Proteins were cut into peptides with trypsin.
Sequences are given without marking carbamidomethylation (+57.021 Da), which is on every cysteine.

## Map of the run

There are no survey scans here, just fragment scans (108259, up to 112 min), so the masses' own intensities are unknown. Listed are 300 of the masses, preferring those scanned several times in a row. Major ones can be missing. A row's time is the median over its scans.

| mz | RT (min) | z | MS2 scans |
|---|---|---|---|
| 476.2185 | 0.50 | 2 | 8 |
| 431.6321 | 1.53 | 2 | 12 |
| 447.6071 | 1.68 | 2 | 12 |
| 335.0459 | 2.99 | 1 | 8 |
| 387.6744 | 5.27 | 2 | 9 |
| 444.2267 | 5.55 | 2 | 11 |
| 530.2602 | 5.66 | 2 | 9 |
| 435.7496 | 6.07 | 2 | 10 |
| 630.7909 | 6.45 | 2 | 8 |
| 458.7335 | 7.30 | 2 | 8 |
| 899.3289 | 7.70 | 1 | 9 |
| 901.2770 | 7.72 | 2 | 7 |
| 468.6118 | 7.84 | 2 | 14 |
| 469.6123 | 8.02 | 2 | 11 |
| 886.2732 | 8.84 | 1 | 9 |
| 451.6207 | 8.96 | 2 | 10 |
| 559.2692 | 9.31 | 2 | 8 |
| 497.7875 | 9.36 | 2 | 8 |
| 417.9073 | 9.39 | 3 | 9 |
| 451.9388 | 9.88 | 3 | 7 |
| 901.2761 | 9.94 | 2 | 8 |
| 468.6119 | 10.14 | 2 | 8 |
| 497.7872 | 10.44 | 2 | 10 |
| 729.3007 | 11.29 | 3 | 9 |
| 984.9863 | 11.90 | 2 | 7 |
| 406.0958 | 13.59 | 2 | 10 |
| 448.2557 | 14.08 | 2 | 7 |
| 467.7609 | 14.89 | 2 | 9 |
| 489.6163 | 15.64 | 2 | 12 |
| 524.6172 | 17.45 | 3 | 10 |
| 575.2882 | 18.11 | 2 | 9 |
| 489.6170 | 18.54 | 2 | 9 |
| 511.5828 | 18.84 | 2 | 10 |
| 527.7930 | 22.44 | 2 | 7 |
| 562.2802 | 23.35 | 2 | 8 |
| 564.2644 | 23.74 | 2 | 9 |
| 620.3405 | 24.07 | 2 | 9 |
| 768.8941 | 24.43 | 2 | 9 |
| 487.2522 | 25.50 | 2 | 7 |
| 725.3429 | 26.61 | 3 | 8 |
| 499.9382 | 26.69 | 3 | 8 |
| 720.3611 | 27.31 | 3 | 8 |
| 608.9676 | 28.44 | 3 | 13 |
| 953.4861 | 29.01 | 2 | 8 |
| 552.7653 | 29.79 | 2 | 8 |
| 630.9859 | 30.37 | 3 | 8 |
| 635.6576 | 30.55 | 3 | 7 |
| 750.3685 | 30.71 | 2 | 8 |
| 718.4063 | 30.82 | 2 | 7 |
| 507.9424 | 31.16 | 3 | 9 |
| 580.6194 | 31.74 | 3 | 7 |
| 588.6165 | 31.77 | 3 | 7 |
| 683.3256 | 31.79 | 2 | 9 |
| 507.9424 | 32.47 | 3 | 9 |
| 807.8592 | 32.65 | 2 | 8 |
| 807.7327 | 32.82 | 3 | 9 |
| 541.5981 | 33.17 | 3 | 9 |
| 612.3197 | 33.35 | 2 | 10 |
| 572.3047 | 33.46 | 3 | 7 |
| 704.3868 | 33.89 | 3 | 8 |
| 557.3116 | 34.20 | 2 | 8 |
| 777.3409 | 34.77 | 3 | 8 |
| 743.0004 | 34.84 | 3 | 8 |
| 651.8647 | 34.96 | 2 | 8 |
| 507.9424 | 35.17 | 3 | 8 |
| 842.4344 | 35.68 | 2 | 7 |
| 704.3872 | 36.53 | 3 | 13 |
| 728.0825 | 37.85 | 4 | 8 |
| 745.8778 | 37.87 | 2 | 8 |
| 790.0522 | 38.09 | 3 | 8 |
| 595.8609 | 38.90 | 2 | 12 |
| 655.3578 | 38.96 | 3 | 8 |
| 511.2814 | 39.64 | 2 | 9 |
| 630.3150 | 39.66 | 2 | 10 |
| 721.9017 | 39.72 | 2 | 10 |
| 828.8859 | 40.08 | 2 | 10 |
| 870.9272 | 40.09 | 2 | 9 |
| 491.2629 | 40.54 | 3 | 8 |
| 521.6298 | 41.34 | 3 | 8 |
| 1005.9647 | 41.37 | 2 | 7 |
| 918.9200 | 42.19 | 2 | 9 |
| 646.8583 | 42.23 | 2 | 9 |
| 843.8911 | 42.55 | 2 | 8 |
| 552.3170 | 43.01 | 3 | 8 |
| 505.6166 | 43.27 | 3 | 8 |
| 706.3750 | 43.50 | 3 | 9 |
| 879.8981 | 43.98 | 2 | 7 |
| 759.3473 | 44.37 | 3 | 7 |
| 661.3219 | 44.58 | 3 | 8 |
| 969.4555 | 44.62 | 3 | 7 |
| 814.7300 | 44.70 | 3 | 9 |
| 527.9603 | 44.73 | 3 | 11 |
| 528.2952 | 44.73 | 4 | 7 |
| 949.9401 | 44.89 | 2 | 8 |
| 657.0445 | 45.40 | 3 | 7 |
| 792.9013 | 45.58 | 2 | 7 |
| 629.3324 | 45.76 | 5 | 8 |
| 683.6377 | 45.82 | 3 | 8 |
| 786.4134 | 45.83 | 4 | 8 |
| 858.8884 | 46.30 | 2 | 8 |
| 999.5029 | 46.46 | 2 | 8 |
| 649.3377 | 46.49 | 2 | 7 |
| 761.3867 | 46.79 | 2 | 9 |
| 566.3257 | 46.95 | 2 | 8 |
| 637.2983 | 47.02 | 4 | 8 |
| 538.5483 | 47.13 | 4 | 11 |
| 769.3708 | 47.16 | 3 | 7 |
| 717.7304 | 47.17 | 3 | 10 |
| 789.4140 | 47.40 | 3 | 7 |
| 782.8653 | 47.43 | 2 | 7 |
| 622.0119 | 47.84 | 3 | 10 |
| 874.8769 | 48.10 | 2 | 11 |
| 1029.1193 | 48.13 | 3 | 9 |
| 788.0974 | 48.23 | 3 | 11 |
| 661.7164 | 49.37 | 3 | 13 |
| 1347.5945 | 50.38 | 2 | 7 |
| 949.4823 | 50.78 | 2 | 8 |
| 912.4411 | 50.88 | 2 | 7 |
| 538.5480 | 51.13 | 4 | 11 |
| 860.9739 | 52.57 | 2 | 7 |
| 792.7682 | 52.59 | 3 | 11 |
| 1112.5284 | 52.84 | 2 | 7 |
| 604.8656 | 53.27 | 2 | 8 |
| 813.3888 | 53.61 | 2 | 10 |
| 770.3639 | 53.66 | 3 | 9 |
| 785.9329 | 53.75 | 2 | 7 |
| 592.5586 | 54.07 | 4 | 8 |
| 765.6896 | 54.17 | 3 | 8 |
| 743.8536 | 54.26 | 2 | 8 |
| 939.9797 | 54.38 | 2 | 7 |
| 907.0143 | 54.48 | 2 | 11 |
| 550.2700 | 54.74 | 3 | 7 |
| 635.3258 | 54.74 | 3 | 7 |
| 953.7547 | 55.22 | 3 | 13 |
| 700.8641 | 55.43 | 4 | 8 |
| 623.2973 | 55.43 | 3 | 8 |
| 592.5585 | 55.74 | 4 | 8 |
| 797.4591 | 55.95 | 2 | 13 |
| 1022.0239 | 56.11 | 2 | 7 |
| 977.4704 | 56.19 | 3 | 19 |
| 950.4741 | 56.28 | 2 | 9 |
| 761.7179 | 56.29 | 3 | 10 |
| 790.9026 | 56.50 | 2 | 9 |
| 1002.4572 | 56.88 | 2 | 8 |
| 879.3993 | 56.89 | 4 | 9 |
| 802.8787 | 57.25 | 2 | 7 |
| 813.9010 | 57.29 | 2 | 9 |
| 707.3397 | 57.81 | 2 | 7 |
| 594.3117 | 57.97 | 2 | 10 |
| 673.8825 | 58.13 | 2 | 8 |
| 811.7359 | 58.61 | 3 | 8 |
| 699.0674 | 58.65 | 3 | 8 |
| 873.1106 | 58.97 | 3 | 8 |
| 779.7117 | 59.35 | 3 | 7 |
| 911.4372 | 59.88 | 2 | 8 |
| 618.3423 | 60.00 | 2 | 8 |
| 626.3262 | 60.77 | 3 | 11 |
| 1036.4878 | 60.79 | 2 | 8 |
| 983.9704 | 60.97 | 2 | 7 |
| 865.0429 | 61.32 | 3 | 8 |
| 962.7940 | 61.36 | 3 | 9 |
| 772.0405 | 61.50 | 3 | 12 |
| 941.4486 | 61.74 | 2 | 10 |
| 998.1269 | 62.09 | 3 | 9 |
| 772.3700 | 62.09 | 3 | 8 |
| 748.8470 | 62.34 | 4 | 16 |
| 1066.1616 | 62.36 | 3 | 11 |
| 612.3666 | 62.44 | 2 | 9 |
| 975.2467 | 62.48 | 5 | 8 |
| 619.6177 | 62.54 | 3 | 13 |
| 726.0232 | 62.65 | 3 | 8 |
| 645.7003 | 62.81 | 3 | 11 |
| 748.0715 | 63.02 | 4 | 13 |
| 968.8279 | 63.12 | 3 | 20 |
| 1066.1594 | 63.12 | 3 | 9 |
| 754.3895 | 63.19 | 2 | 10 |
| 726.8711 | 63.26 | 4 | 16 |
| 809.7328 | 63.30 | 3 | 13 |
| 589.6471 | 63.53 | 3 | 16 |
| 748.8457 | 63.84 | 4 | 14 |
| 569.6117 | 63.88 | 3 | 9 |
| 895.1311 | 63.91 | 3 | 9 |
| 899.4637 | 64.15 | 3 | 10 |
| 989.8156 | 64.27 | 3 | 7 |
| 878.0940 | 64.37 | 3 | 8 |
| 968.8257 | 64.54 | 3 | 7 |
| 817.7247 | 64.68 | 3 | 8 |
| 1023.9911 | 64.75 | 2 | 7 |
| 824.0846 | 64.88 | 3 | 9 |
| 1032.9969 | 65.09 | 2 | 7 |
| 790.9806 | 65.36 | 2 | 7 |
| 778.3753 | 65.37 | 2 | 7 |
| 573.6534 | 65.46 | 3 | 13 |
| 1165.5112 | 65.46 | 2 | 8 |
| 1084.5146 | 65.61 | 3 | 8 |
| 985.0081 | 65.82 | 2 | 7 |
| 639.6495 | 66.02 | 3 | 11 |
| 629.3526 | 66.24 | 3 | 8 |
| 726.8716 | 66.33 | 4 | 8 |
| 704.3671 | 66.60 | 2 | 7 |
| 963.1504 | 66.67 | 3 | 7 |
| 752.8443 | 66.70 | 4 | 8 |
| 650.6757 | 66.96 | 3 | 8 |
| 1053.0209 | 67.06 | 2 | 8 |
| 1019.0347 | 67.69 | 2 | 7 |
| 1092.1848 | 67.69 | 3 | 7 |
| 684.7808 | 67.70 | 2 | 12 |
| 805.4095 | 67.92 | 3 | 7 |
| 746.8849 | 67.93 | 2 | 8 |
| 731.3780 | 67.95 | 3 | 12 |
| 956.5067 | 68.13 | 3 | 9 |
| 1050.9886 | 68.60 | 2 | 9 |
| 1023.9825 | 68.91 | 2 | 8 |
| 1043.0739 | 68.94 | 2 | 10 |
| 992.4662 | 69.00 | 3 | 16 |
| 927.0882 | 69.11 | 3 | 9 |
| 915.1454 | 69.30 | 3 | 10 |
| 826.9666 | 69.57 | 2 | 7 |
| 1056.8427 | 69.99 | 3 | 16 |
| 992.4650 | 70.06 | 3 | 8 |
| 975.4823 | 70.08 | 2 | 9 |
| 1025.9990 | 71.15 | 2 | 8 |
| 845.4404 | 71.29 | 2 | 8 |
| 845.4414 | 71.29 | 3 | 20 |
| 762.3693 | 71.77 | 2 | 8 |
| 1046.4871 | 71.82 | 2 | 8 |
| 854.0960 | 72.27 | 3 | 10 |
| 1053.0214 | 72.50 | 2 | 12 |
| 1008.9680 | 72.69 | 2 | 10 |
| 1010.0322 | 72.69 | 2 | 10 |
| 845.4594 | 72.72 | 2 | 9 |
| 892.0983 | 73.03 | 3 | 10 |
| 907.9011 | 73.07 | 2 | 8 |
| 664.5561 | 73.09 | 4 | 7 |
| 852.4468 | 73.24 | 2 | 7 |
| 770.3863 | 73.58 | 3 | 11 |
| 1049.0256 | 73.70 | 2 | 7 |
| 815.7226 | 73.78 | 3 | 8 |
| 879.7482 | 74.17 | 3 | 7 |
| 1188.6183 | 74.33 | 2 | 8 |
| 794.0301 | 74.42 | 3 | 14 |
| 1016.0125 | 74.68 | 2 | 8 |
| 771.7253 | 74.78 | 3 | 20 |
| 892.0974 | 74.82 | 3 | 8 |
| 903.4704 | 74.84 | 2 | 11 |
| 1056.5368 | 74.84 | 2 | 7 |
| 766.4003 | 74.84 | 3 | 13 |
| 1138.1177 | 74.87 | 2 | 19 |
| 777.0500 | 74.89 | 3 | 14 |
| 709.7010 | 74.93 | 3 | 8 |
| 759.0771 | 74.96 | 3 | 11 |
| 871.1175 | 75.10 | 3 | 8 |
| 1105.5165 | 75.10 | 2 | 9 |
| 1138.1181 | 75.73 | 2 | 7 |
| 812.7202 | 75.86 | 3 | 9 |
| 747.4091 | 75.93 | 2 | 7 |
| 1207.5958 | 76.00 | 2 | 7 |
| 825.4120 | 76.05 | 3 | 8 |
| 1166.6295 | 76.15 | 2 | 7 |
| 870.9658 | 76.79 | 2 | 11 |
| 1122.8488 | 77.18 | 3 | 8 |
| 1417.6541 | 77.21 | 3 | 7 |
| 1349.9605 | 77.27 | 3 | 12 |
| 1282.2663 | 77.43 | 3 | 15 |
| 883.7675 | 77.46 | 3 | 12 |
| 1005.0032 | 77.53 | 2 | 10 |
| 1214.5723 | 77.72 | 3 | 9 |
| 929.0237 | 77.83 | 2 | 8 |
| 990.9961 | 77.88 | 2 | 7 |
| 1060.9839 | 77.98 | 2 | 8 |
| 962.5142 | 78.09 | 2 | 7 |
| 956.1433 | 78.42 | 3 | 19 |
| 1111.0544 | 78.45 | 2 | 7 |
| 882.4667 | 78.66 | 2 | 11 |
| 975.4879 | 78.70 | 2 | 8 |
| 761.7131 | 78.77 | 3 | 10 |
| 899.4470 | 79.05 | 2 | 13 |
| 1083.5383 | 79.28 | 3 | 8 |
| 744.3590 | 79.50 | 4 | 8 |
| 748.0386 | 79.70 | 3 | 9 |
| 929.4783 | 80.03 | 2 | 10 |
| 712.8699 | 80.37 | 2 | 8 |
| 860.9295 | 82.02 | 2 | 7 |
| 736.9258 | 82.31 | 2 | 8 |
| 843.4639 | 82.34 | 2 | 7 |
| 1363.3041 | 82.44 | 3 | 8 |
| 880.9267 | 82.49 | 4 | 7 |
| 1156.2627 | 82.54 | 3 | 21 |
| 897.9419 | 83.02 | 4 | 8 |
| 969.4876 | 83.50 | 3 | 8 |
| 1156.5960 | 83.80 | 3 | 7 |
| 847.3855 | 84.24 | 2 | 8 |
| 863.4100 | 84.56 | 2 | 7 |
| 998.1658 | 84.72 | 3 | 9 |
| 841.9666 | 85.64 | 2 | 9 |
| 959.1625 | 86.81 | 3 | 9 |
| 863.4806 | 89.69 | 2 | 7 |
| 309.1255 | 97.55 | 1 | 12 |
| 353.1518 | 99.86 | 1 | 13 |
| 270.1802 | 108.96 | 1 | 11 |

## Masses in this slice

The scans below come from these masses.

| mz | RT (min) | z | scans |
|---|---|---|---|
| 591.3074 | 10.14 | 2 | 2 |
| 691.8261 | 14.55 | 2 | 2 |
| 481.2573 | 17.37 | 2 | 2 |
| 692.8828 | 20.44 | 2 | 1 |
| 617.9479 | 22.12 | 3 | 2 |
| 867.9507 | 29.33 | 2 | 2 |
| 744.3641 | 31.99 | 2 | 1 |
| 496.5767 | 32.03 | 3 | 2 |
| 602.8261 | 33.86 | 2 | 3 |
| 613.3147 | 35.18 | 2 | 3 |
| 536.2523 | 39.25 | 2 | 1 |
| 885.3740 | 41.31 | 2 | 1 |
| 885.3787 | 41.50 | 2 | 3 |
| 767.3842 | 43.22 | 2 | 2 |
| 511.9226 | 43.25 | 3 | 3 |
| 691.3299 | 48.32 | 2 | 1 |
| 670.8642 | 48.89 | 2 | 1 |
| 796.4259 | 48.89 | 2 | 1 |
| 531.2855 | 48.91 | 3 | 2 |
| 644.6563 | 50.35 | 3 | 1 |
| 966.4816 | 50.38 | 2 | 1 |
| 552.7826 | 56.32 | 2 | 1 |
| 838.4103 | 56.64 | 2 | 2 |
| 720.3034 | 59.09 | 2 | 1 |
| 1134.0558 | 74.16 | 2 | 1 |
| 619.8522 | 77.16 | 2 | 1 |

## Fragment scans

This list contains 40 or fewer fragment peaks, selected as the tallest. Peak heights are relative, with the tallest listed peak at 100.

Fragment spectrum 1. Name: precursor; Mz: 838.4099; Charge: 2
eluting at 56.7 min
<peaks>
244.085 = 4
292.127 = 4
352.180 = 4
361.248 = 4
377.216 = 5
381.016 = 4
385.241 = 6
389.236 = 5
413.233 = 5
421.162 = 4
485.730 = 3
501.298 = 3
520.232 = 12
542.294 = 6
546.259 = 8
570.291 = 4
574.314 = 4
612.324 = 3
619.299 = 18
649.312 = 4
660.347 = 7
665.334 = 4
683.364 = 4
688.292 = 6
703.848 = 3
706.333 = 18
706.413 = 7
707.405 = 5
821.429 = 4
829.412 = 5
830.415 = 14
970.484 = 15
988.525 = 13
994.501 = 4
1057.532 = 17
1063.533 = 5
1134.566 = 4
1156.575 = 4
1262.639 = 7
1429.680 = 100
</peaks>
Ions assigned: 292.13 -> b3; 520.23 -> b5; 546.26 -> y5; 570.29 -> y11-NH3 2+; 619.30 -> b6; 706.33 -> b7; 829.41 -> parent-H2O 2+; 970.48 -> y9; 1057.53 -> y10; 1156.58 -> y11
Best hit: AGYLDVSPVDLGENAR
Confidence: 90%
Not ruled out: none

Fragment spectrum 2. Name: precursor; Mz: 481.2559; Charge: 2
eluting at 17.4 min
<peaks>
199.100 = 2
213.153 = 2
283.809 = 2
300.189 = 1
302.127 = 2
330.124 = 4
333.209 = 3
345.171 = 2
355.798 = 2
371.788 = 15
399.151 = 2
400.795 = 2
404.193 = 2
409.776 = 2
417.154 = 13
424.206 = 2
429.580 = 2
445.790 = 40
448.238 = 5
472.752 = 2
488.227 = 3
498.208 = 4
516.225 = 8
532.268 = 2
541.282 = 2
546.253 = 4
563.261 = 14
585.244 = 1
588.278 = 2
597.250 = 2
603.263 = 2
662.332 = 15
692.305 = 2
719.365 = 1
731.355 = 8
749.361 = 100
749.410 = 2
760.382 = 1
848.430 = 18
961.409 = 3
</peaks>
Ions assigned: 300.19 -> b3; 330.12 -> internal-VDD; 333.21 -> y3; 448.24 -> y4; 472.75 -> parent-NH3 2+; 563.26 -> y5; 662.33 -> y6; 731.36 -> y7-H2O; 749.36 -> y7; 848.43 -> y8
Best hit: LVSVDDVSK
Confidence: 99%
Not ruled out: none

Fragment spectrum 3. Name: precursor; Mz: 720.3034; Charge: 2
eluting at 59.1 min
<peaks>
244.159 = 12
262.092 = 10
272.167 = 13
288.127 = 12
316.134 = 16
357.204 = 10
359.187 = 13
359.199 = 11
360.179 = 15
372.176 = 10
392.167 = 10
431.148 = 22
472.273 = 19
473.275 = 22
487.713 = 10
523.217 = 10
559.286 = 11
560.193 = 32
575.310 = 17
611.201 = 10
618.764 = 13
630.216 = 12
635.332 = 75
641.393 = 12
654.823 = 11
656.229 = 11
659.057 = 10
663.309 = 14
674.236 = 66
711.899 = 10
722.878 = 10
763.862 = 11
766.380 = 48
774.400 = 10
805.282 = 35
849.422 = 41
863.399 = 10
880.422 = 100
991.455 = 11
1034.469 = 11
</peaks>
Ions assigned: 244.16 -> y2; 288.13 -> a3; 316.13 -> b3; 359.19 -> y3; 431.15 -> b4; 472.27 -> y4; 523.22 -> internal-MYLD; 560.19 -> b5; 635.33 -> y5; 656.23 -> b6-H2O; 674.24 -> b6; 766.38 -> y6; 805.28 -> b7; 863.40 -> y7-NH3; 880.42 -> y7; 991.46 -> y8-H2O
Best hit: [Gln->pyro-Glu]-QGFDENMYLDPK
Confidence: 99%
Not ruled out: none

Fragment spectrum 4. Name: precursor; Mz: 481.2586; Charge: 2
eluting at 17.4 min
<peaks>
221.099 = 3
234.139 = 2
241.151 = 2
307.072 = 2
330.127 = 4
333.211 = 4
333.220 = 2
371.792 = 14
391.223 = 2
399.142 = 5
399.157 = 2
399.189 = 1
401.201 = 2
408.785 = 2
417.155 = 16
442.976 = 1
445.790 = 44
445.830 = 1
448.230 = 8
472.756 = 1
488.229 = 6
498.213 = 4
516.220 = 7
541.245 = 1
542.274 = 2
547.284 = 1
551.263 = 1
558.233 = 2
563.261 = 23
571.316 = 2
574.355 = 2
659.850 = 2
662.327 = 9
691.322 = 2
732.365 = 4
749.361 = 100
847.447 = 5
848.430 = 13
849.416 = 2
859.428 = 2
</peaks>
The same precursor as scan 2 and at about the same time. Shared peaks include that scan's y3, y4, y5, y6, y7 and y8.
Ions assigned: 234.14 -> y2; 330.13 -> internal-VDD; 333.21 -> y3; 401.20 -> internal-VSVD; 417.16 -> internal-SVDD; 448.23 -> y4; 563.26 -> y5; 662.33 -> y6; 749.36 -> y7; 848.43 -> y8
Best hit: LVSVDDVSK
Confidence: 99%
Not ruled out: none

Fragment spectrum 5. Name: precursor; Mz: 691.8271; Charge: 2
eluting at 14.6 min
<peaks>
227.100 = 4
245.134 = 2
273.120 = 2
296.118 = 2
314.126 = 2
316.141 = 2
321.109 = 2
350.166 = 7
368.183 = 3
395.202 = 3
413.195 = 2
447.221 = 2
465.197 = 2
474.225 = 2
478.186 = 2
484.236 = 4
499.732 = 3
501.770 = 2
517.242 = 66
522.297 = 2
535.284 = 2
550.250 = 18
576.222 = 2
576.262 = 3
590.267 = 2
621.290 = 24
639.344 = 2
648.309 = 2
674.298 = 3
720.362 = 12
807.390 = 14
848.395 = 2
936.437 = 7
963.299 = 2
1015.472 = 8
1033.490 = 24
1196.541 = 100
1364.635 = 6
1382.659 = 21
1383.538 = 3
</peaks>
Ions assigned: 227.10 -> internal-PE; 350.17 -> b3; 395.20 -> y8-H2O 2+; 447.22 -> b4; 484.24 -> internal-PESVA; 517.24 -> y10 2+; 550.25 -> y5; 576.26 -> b5; 590.27 -> y11-NH3 2+; 621.29 -> y6; 648.31 -> y12 2+; 720.36 -> y7; 807.39 -> y8; 936.44 -> y9; 1015.47 -> y10-H2O; 1033.49 -> y10; 1196.54 -> y11
Best hit: SVYPESVASSNSR
Confidence: 99%
Not ruled out: none

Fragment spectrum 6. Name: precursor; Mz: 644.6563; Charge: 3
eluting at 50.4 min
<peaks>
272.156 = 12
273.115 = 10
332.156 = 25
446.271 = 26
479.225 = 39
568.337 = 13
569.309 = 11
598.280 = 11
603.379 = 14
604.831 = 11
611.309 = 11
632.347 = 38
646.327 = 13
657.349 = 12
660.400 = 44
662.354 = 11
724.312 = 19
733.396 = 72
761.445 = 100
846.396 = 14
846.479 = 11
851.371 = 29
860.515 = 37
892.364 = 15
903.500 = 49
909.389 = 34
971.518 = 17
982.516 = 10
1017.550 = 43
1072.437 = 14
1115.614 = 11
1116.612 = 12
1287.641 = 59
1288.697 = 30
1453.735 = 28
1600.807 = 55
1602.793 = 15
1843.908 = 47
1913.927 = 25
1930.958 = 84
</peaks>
Ions assigned: 332.16 -> b3; 479.23 -> b4; 569.31 -> y11 2+; 603.38 -> y5; 604.83 -> y12 2+; 660.40 -> y6; 724.31 -> b6; 761.45 -> y7; 860.52 -> y8; 892.36 -> b9-NH3; 909.39 -> b9; 1072.44 -> b10; 1453.74 -> y14; 1600.81 -> y15
Best hit: SPFFMNAGGYVTGSQLKK
Confidence: 99%
Not ruled out: none

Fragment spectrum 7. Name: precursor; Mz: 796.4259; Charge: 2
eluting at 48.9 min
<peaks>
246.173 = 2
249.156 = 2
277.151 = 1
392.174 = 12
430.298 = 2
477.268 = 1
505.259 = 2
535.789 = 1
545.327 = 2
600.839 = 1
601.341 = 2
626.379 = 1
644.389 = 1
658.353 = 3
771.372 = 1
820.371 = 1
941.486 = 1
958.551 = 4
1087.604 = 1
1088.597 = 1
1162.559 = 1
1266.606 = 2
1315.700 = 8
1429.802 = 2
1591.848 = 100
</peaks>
Ions assigned: 249.16 -> a2; 277.15 -> b2; 392.17 -> b3; 430.30 -> y4; 477.27 -> a4; 505.26 -> b4; 535.79 -> y10-NH3 2+; 545.33 -> y5; 600.84 -> y11 2+; 601.34 -> y11 2+ isotope; 626.38 -> y6-H2O; 644.39 -> y6; 658.35 -> y12 2+; 820.37 -> b7; 958.55 -> y9; 1087.60 -> y10; 1162.56 -> b10; 1315.70 -> y12; 1591.85 -> parent
Best hit: YLDIEGEKVDALVK
Confidence: 99%
Not ruled out: none

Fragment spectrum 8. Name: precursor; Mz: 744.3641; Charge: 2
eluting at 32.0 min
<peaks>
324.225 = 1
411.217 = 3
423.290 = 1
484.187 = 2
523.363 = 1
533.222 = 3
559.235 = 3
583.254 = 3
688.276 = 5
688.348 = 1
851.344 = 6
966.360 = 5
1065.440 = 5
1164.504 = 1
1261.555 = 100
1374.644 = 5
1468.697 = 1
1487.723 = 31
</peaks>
Ions assigned: 324.23 -> b3; 423.29 -> b4; 533.22 -> y8 2+; 559.24 -> y4; 688.28 -> y5; 851.34 -> y6; 966.36 -> y7; 1065.44 -> y8; 1164.50 -> y9; 1261.56 -> y10; 1374.64 -> y11; 1487.72 -> parent
Best hit: LLPVVDYEHCSR
Confidence: 99%
Not ruled out: none

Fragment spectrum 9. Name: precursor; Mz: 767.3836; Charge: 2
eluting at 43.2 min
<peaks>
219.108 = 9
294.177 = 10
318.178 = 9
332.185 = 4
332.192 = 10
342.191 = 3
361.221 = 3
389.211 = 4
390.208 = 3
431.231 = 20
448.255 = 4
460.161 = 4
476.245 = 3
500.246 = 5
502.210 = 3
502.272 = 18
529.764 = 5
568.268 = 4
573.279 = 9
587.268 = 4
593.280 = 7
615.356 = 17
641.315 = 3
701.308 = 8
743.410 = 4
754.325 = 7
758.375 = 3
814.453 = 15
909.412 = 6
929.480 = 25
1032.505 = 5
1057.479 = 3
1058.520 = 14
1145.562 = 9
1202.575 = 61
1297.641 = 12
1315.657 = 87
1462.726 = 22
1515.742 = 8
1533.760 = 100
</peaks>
Ions assigned: 219.11 -> b2; 294.18 -> y2; 318.18 -> internal-FLG; 332.19 -> b3; 361.22 -> a4; 389.21 -> b4; 431.23 -> y3; 448.26 -> a5; 476.25 -> b5; 502.27 -> y4; 529.76 -> y9 2+; 573.28 -> y10 2+; 587.27 -> b6-H2O; 593.28 -> y11-NH3 2+; 615.36 -> y5; 743.41 -> y6; 758.38 -> parent-H2O 2+; 814.45 -> y7; 929.48 -> y8; 1032.51 -> b10; 1058.52 -> y9; 1145.56 -> y10; 1202.58 -> y11; 1297.64 -> y12-H2O; 1315.66 -> y12; 1462.73 -> y13; 1533.76 -> parent
Best hit: AFLGSEDAQLAHFK
Confidence: 99%
Not ruled out: none

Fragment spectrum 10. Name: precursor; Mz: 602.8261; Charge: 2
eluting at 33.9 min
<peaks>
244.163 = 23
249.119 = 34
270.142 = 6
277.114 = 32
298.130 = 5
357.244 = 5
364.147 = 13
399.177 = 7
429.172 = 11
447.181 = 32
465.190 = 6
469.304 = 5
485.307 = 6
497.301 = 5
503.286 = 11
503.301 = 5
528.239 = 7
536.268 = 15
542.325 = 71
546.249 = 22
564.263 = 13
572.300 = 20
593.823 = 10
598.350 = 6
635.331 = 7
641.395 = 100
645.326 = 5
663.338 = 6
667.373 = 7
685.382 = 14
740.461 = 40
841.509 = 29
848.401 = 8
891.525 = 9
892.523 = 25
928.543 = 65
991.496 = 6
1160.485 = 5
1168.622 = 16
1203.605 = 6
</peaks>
Ions assigned: 244.16 -> y2; 249.12 -> a2; 277.11 -> b2; 357.24 -> y3; 364.15 -> b3; 447.18 -> b4-H2O; 465.19 -> b4; 485.31 -> y5; 536.27 -> a5; 542.33 -> y6; 546.25 -> b5-H2O; 564.26 -> b5; 593.82 -> parent-H2O 2+; 635.33 -> a6; 641.40 -> y7; 645.33 -> b6-H2O; 663.34 -> b6; 740.46 -> y8; 841.51 -> y9; 848.40 -> b9; 928.54 -> y10
Best hit: FESTVVGGAIPK
Confidence: 99%
Not ruled out: none

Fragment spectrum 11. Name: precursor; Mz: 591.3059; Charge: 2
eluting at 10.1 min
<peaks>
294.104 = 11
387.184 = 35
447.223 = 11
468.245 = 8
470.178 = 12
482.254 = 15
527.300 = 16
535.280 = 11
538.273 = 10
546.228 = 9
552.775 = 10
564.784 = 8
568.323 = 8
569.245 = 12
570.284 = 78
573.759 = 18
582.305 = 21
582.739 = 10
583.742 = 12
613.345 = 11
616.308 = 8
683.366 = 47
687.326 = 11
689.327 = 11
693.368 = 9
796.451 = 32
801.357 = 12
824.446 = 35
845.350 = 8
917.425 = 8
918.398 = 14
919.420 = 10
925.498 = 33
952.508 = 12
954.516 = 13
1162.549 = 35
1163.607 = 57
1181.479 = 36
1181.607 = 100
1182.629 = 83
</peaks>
Ions assigned: no assignments
Best hit: not identified

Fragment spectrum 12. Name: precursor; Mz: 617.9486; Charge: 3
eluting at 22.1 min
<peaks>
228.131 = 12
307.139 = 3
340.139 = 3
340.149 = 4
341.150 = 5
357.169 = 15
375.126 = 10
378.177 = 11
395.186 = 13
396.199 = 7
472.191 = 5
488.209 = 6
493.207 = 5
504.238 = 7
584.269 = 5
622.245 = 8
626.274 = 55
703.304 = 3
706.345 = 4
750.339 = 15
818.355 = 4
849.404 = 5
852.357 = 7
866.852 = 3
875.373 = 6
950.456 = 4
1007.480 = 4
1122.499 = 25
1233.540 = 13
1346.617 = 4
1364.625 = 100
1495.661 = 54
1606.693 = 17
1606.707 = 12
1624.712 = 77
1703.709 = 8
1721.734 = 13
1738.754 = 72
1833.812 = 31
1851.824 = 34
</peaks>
Ions assigned: 228.13 -> b2; 307.14 -> y2; 340.15 -> b3-NH3; 357.17 -> b3; 378.18 -> y3; 488.21 -> b4; 493.21 -> y4; 504.24 -> y9 2+; 584.27 -> b5-NH3; 622.25 -> y5; 626.27 -> y11 2+; 750.34 -> y6; 849.40 -> y7; 950.46 -> y8; 1007.48 -> y9; 1122.50 -> y10; 1233.54 -> y11-H2O; 1346.62 -> y12-H2O; 1364.63 -> y12; 1495.66 -> y13; 1606.71 -> y14-H2O; 1624.71 -> y14; 1721.73 -> y15-NH3; 1738.75 -> y15; 1851.82 -> parent
Best hit: LNEMIEDGTVKEDACK
Confidence: 99%
Not ruled out: none

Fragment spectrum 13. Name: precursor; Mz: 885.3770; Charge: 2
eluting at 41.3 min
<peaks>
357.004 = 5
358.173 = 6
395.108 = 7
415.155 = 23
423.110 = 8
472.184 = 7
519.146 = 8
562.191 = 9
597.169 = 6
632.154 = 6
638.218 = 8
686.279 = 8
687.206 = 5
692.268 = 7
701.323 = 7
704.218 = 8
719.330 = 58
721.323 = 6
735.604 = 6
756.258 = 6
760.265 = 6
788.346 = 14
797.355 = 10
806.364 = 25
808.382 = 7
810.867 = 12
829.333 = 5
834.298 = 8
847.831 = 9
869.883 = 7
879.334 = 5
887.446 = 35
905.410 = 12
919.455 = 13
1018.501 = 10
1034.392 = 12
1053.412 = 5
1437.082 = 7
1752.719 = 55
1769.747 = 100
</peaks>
Ions assigned: 415.16 -> b4; 472.18 -> internal-PENM; 519.15 -> internal-NDEC; 687.21 -> b6-NH3; 701.32 -> y6-H2O; 704.22 -> b6; 719.33 -> y6; 788.35 -> y7-H2O; 806.36 -> y7; 919.46 -> y8; 1034.39 -> b9-NH3
Best hit: NANDECFLSPENMTK
Confidence: 90%
Not ruled out: none

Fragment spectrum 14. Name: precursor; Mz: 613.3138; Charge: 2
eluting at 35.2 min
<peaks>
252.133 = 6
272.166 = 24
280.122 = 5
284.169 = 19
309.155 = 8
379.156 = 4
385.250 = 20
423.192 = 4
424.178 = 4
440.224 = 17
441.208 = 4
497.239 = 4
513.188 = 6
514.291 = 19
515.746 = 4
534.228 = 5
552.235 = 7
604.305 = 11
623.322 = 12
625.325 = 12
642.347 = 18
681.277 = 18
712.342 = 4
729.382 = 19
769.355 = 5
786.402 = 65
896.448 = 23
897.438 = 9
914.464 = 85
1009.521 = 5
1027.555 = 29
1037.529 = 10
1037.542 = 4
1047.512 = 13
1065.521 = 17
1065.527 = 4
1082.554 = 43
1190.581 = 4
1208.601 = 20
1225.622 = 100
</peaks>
Ions assigned: 272.17 -> y2; 385.25 -> y3; 514.29 -> y4; 604.31 -> parent-H2O 2+; 625.33 -> y5-NH3; 642.35 -> y5
Best hit: RDPSQQELPR
Confidence: 65%
Not ruled out: something unlisted (35%)

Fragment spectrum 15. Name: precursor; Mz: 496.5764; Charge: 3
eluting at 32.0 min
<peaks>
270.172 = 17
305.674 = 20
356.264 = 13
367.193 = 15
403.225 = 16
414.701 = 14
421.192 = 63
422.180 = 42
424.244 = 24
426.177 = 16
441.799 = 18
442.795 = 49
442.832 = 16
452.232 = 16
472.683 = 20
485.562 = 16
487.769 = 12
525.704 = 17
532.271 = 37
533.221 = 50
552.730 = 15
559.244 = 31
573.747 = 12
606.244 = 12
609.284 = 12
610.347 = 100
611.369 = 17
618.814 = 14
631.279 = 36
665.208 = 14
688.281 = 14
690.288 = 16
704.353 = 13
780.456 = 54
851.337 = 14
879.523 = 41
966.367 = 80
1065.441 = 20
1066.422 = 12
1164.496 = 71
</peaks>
Same neutral mass as scan 8, at another charge and at about the same time. Recurring here: that scan's y4, y5, y6, y7, y8, y8 2+ and y9.
Ions assigned: 421.19 -> y10 3+; 422.18 -> y3; 426.18 -> y6 2+; 533.22 -> y8 2+; 559.24 -> y4; 573.75 -> y9-H2O 2+; 631.28 -> y10 2+; 688.28 -> y5; 851.34 -> y6; 966.37 -> y7; 1065.44 -> y8; 1164.50 -> y9
Best hit: LLPVVDYEHCSR
Confidence: 99%
Not ruled out: none

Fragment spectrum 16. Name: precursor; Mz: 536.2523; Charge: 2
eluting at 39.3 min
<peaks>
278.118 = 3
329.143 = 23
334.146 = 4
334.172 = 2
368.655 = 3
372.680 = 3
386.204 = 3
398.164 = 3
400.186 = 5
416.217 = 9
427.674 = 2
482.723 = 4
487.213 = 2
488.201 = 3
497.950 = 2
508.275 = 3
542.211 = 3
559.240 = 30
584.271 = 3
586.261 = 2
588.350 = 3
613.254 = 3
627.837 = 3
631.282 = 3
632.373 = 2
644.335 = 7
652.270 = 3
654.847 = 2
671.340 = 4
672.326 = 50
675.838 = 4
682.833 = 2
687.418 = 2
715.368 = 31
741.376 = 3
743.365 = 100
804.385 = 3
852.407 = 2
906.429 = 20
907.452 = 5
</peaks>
Ions assigned: 329.14 -> y2; 400.19 -> y3; 488.20 -> b4; 542.21 -> b5-NH3; 559.24 -> b5; 644.34 -> a6; 672.33 -> b6; 715.37 -> a7; 743.37 -> b7; 906.43 -> b8
Best hit: SREDAIAYF
Confidence: 98%
Not ruled out: none

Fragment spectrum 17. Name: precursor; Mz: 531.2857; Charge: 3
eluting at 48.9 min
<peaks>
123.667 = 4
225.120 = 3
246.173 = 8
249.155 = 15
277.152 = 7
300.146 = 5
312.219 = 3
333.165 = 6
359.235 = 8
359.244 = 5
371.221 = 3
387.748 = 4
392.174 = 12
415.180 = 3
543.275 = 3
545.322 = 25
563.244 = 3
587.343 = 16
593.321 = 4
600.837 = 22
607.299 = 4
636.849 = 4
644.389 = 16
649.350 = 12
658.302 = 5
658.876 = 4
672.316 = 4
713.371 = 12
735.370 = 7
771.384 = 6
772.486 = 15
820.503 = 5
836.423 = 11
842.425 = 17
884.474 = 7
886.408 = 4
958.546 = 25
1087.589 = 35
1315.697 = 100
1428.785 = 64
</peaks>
Same neutral mass as scan 7, in a different charge state and at about the same time. Shared peaks include that scan's b2, b3, y5, y6, y9, y10, y11 2+ and y12.
Ions assigned: 249.16 -> a2; 277.15 -> b2; 392.17 -> b3; 415.18 -> internal-DIEG; 545.32 -> y5; 600.84 -> y11 2+; 644.39 -> y6; 649.35 -> y12-H2O 2+; 772.49 -> y7; 958.55 -> y9; 1087.59 -> y10; 1315.70 -> y12; 1428.79 -> y13
Best hit: YLDIEGEKVDALVK
Confidence: 99%
Not ruled out: none

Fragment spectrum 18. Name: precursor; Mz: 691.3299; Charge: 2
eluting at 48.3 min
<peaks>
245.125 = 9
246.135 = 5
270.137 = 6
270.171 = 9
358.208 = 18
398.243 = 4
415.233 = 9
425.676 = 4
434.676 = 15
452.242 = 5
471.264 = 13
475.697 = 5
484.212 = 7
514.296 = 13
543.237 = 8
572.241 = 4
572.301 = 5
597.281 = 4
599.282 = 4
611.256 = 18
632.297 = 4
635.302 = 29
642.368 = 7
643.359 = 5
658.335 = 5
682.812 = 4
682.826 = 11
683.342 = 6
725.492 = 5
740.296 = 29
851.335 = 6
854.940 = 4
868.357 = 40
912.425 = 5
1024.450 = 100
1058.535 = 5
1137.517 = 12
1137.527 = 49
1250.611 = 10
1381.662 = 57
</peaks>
Ions assigned: 358.21 -> b3; 415.23 -> b4; 425.68 -> y6-H2O 2+; 434.68 -> y6 2+; 475.70 -> y7-NH3 2+; 484.21 -> y7 2+; 514.30 -> b5; 611.26 -> y4; 642.37 -> b6; 682.83 -> parent-NH3 2+; 740.30 -> y5; 851.34 -> y6-NH3; 868.36 -> y6; 1024.45 -> y8; 1137.53 -> y9; 1250.61 -> y10
Best hit: MLLGVQEECFR
Confidence: 99%
Not ruled out: none

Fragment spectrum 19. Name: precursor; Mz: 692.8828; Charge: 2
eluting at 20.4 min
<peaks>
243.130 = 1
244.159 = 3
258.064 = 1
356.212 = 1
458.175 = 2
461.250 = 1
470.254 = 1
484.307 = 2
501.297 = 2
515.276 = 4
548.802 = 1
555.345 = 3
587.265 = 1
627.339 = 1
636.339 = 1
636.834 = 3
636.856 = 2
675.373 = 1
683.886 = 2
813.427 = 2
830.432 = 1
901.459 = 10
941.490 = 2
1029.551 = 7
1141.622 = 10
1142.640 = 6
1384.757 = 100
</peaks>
Ions assigned: 243.13 -> b2; 244.16 -> y2; 356.21 -> b3; 484.31 -> b4; 501.30 -> y5; 515.28 -> y10 2+; 555.35 -> b5; 627.34 -> y12-H2O 2+; 636.34 -> y12 2+; 683.89 -> parent-H2O 2+; 813.43 -> b7; 830.43 -> y8; 901.46 -> y9; 941.49 -> b9; 1029.55 -> y10; 1141.62 -> b11; 1142.64 -> y11; 1384.76 -> parent
Best hit: IELKAEEAGVTPK
Confidence: 99%
Not ruled out: none

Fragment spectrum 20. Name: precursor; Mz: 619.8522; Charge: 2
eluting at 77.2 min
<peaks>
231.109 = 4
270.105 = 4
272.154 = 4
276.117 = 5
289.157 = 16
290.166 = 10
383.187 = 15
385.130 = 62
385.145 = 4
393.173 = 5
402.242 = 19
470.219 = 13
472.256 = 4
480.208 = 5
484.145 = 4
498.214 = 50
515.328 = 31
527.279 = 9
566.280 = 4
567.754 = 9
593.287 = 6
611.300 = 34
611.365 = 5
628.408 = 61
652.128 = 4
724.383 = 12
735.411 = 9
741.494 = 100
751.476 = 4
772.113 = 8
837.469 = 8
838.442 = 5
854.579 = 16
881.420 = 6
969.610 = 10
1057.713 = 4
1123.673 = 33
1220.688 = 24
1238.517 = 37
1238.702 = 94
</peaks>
Ions assigned: 270.11 -> b3; 289.16 -> y3; 383.19 -> internal-PGDI; 385.13 -> b4; 402.24 -> y4; 470.22 -> a5; 480.21 -> b5-H2O; 498.21 -> b5; 515.33 -> y5; 593.29 -> b6-H2O; 611.30 -> b6; 628.41 -> y6; 724.38 -> b7; 741.49 -> y7; 837.47 -> b8; 854.58 -> y8; 969.61 -> y9; 1123.67 -> y11; 1238.70 -> parent
Best hit: DPGDIIILLGGR
Confidence: 99%
Not ruled out: none

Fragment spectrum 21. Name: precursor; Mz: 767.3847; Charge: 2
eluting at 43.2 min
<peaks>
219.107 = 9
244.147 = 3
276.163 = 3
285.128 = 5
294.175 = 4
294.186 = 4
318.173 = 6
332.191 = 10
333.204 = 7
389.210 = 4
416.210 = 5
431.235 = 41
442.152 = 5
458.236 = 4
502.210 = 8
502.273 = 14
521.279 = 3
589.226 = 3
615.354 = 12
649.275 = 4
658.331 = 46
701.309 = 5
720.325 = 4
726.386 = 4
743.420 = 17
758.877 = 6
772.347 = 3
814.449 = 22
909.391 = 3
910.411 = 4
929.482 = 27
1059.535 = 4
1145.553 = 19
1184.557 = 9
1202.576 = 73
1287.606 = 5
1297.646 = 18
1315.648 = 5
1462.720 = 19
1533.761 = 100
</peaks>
The same precursor as scan 9 and at about the same time. The peaks in common include scan 9's y5, y6, y7, y8, y10, y11, y12 and y13.
Ions assigned: 219.11 -> b2; 294.19 -> y2; 332.19 -> b3; 389.21 -> b4; 431.24 -> y3; 458.24 -> b5-H2O; 502.27 -> y4; 615.35 -> y5; 658.33 -> y12 2+; 720.33 -> b7; 726.39 -> y6-NH3; 743.42 -> y6; 758.88 -> parent-NH3 2+; 814.45 -> y7; 929.48 -> y8; 1145.55 -> y10; 1184.56 -> y11-H2O; 1202.58 -> y11; 1297.65 -> y12-H2O; 1315.65 -> y12; 1462.72 -> y13; 1533.76 -> parent
Best hit: AFLGSEDAQLAHFK
Confidence: 99%
Not ruled out: none

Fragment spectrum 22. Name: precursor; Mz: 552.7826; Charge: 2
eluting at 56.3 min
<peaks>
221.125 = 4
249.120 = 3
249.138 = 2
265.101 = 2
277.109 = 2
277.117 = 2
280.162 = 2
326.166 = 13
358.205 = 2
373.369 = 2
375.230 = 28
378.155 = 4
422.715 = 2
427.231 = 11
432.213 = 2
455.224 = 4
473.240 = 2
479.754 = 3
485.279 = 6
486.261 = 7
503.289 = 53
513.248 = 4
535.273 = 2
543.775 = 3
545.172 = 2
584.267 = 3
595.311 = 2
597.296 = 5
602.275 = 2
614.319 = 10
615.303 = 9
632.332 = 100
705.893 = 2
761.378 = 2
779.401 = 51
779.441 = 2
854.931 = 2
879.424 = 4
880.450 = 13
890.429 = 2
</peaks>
Ions assigned: 221.13 -> internal-TF-CO; 249.12 -> internal-TF; 277.12 -> internal-FE; 326.17 -> b3; 358.21 -> y3-NH3; 375.23 -> y3; 432.21 -> y7-NH3 2+; 455.22 -> b4-H2O; 473.24 -> b4; 485.28 -> y4-H2O; 486.26 -> y4-NH3; 503.29 -> y4; 543.78 -> parent-H2O 2+; 584.27 -> b5-H2O; 602.28 -> b5; 614.32 -> y5-H2O; 615.30 -> y5-NH3; 632.33 -> y5; 761.38 -> y6-H2O; 779.40 -> y6; 880.45 -> y7
Best hit: [Gln->pyro-Glu]-QLTFEQSLR
Confidence: 99%
Not ruled out: none

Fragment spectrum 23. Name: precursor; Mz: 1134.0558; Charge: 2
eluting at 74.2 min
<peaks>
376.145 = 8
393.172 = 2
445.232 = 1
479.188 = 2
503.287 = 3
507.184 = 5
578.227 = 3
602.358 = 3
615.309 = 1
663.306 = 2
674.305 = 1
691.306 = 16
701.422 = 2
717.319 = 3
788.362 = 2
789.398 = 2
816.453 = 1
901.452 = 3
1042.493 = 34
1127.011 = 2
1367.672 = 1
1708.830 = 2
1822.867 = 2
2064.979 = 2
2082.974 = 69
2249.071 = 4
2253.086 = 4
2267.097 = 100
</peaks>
Ions assigned: 376.15 -> internal-PYD; 503.29 -> y4; 602.36 -> y5; 691.31 -> b6; 701.42 -> y6; 717.32 -> internal-PYDMPI; 788.36 -> b7; 816.45 -> y7; 901.45 -> b8; 1822.87 -> y16; 2064.98 -> y18-H2O; 2082.97 -> y18; 2267.10 -> parent
Best hit: AIPYDMPITGYDNDVVNTLR
Confidence: 90%
Not ruled out: none

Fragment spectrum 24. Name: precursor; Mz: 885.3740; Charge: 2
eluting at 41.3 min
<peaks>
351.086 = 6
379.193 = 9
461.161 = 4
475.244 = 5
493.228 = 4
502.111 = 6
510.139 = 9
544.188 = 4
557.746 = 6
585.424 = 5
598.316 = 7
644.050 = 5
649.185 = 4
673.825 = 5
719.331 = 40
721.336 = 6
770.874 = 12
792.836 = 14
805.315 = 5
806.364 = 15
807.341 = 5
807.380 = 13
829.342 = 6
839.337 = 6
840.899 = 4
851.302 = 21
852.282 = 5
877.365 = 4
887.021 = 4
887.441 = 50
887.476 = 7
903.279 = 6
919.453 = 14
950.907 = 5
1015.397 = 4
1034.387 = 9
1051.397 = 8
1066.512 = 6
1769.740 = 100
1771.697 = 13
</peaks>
Same precursor as scan 13 and at about the same time. The peaks in common include scan 13's y6, y7 and y8.
Ions assigned: 379.19 -> y3; 544.19 -> b5; 719.33 -> y6; 792.84 -> y13 2+; 806.36 -> y7; 851.30 -> b7; 919.45 -> y8; 1034.39 -> b9-NH3; 1051.40 -> b9; 1066.51 -> y9; 1769.74 -> parent
Best hit: NANDECFLSPENMTK
Confidence: 90%
Not ruled out: none

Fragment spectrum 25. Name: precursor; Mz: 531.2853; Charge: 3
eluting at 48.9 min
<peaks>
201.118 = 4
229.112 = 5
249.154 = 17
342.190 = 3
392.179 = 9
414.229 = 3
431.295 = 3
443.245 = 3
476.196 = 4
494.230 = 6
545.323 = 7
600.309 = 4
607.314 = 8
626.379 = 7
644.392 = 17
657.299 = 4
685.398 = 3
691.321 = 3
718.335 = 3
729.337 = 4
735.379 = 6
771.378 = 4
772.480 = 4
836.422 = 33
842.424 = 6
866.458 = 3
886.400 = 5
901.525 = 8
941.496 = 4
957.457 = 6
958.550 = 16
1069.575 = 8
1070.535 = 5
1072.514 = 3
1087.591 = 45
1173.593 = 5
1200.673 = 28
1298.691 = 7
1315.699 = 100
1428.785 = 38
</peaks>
The same precursor as scan 17 and at about the same time. Recurring here: that scan's b3, y5, y6, y7, y9, y10, y12 and y13.
Ions assigned: 249.15 -> a2; 392.18 -> b3; 414.23 -> internal-GEKV; 545.32 -> y5; 626.38 -> y6-H2O; 644.39 -> y6; 691.32 -> b6; 772.48 -> y7; 901.53 -> y8; 958.55 -> y9; 1069.58 -> y10-H2O; 1087.59 -> y10; 1200.67 -> y11; 1315.70 -> y12; 1428.79 -> y13
Best hit: YLDIEGEKVDALVK
Confidence: 99%
Not ruled out: none

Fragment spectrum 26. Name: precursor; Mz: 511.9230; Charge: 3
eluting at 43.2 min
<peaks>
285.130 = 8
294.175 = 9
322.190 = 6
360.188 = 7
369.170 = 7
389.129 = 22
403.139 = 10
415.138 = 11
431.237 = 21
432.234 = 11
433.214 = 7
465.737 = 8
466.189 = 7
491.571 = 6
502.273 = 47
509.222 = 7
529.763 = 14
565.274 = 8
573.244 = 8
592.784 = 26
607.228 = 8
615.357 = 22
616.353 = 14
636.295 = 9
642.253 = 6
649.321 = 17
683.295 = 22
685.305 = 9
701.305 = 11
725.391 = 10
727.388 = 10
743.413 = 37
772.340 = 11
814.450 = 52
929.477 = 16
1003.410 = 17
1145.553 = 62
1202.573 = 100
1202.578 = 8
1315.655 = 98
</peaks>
Same neutral mass as scan 9, at another charge and at about the same time. Shared peaks include scan 9's y5, y6, y7, y8, y9 2+, y10, y11 and y12.
Ions assigned: 285.13 -> internal-HF; 389.13 -> internal-GSED; 431.24 -> y3; 502.27 -> y4; 529.76 -> y9 2+; 592.78 -> y11-H2O 2+; 615.36 -> y5; 649.32 -> y12-H2O 2+; 743.41 -> y6; 814.45 -> y7; 929.48 -> y8; 1145.55 -> y10; 1202.58 -> y11; 1315.66 -> y12
Best hit: AFLGSEDAQLAHFK
Confidence: 99%
Not ruled out: none

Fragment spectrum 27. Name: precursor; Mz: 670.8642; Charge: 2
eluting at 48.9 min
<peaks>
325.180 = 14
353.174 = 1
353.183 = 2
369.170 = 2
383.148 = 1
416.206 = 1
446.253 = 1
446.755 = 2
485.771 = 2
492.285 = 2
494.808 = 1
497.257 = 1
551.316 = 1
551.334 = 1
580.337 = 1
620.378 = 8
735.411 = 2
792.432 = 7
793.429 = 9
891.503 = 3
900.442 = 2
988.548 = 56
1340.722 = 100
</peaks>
Ions assigned: 353.18 -> b4; 446.25 -> y8 2+; 485.77 -> y9-H2O 2+; 492.29 -> y4; 551.32 -> y10 2+; 620.38 -> y5; 735.41 -> y6; 792.43 -> y7; 891.50 -> y8; 988.55 -> y9; 1340.72 -> parent
Best hit: [Gln->pyro-Glu]-QAGIPVGDKFIGR
Confidence: 99%
Not ruled out: none

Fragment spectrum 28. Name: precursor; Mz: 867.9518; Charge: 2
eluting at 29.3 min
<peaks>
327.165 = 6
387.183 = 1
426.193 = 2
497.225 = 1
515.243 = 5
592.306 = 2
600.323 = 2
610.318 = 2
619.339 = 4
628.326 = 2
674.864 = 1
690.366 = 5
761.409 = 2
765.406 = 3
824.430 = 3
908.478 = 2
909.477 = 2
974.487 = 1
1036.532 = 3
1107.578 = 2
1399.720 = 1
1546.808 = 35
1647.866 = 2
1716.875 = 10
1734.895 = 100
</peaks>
Ions assigned: 327.17 -> internal-PTGA; 387.18 -> b4; 426.19 -> b5-H2O; 497.23 -> b6-H2O; 515.24 -> b6; 610.32 -> b7-H2O; 619.34 -> y6; 628.33 -> b7; 674.86 -> y14 2+; 690.37 -> y7; 761.41 -> y8; 765.41 -> y16-NH3 2+; 824.43 -> y17 2+; 908.48 -> y9; 909.48 -> y9 isotope; 974.49 -> b10; 1036.53 -> y10; 1107.58 -> y11; 1546.81 -> y16; 1647.87 -> y17; 1734.90 -> parent
Best hit: STPTGAIAQFAAGGKETK
Confidence: 99%
Not ruled out: none

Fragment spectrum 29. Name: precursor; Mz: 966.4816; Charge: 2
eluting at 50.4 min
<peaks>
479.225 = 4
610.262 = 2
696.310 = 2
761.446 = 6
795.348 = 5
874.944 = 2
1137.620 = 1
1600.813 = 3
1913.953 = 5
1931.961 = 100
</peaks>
The same neutral mass as scan 6, at another charge and at about the same time. Recurring here: that scan's b4, y7 and y15.
Ions assigned: 479.23 -> b4; 610.26 -> b5; 761.45 -> y7; 795.35 -> b7; 1137.62 -> y11; 1600.81 -> y15; 1931.96 -> parent
Best hit: SPFFMNAGGYVTGSQLKK
Confidence: 90%
Not ruled out: none

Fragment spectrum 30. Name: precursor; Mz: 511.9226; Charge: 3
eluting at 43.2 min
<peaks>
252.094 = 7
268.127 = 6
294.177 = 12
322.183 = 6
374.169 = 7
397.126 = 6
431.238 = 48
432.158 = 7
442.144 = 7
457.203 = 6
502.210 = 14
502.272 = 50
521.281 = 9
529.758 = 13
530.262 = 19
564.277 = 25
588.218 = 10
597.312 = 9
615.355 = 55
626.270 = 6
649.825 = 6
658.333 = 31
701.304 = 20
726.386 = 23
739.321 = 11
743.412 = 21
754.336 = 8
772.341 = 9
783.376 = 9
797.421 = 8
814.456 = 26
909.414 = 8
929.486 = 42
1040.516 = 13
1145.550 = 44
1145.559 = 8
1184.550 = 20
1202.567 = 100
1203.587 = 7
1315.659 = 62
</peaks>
Same precursor as scan 26 and at about the same time. Shared peaks include scan 26's y5, y6, y7, y8, y9 2+, y10, y11 and y12.
Ions assigned: 294.18 -> y2; 322.18 -> internal-LAH; 431.24 -> y3; 502.27 -> y4; 529.76 -> y9 2+; 564.28 -> y10-H2O 2+; 615.36 -> y5; 649.83 -> y12-NH3 2+; 658.33 -> y12 2+; 726.39 -> y6-NH3; 743.41 -> y6; 797.42 -> y7-NH3; 814.46 -> y7; 929.49 -> y8; 1040.52 -> y9-H2O; 1145.56 -> y10; 1184.55 -> y11-H2O; 1202.57 -> y11; 1315.66 -> y12
Best hit: AFLGSEDAQLAHFK
Confidence: 99%
Not ruled out: none

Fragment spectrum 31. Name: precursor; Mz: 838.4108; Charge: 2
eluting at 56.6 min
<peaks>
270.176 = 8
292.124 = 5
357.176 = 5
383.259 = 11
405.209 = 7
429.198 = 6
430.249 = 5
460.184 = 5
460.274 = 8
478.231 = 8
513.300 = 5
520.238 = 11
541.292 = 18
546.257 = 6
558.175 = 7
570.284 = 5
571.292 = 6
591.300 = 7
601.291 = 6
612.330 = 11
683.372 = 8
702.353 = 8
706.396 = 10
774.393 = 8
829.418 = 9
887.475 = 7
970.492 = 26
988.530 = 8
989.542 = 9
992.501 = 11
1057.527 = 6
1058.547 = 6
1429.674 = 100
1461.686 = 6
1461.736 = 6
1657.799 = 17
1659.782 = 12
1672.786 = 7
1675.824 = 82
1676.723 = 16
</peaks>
Same precursor as scan 1 and at about the same time. Recurring here: that scan's b3, b5, y5, y9 and y10.
Ions assigned: 292.12 -> b3; 405.21 -> b4; 520.24 -> b5; 546.26 -> y5; 570.28 -> y11-NH3 2+; 601.29 -> b6-H2O; 774.39 -> y14 2+; 829.42 -> parent-H2O 2+; 970.49 -> y9; 1057.53 -> y10; 1675.82 -> parent
Best hit: AGYLDVSPVDLGENAR
Confidence: 90%
Not ruled out: none

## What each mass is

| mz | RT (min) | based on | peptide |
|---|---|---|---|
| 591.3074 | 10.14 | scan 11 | unknown |
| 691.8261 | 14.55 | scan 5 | SVYPESVASSNSR |
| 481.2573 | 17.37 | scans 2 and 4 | LVSVDDVSK |
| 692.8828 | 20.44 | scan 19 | IELKAEEAGVTPK |
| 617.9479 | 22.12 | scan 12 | LNEMIEDGTVKEDACK |
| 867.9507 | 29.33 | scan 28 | STPTGAIAQFAAGGKETK |
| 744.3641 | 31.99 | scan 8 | LLPVVDYEHCSR |
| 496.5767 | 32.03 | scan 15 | LLPVVDYEHCSR |
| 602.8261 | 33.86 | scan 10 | FESTVVGGAIPK |
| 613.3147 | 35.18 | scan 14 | RDPSQQELPR (uncertain) |
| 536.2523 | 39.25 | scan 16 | SREDAIAYF |
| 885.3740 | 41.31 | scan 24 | NANDECFLSPENMTK |
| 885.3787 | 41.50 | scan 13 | NANDECFLSPENMTK |
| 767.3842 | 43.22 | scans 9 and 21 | AFLGSEDAQLAHFK |
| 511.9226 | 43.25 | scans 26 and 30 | AFLGSEDAQLAHFK |
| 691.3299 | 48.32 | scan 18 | MLLGVQEECFR |
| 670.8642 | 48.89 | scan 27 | [Gln->pyro-Glu]-QAGIPVGDKFIGR |
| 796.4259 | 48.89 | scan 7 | YLDIEGEKVDALVK |
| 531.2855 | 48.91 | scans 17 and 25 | YLDIEGEKVDALVK |
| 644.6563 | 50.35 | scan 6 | SPFFMNAGGYVTGSQLKK |
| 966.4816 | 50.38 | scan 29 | SPFFMNAGGYVTGSQLKK |
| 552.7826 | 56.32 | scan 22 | [Gln->pyro-Glu]-QLTFEQSLR |
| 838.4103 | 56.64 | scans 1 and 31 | AGYLDVSPVDLGENAR |
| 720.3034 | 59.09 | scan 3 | [Gln->pyro-Glu]-QGFDENMYLDPK |
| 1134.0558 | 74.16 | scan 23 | AIPYDMPITGYDNDVVNTLR |
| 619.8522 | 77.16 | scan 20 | DPGDIIILLGGR |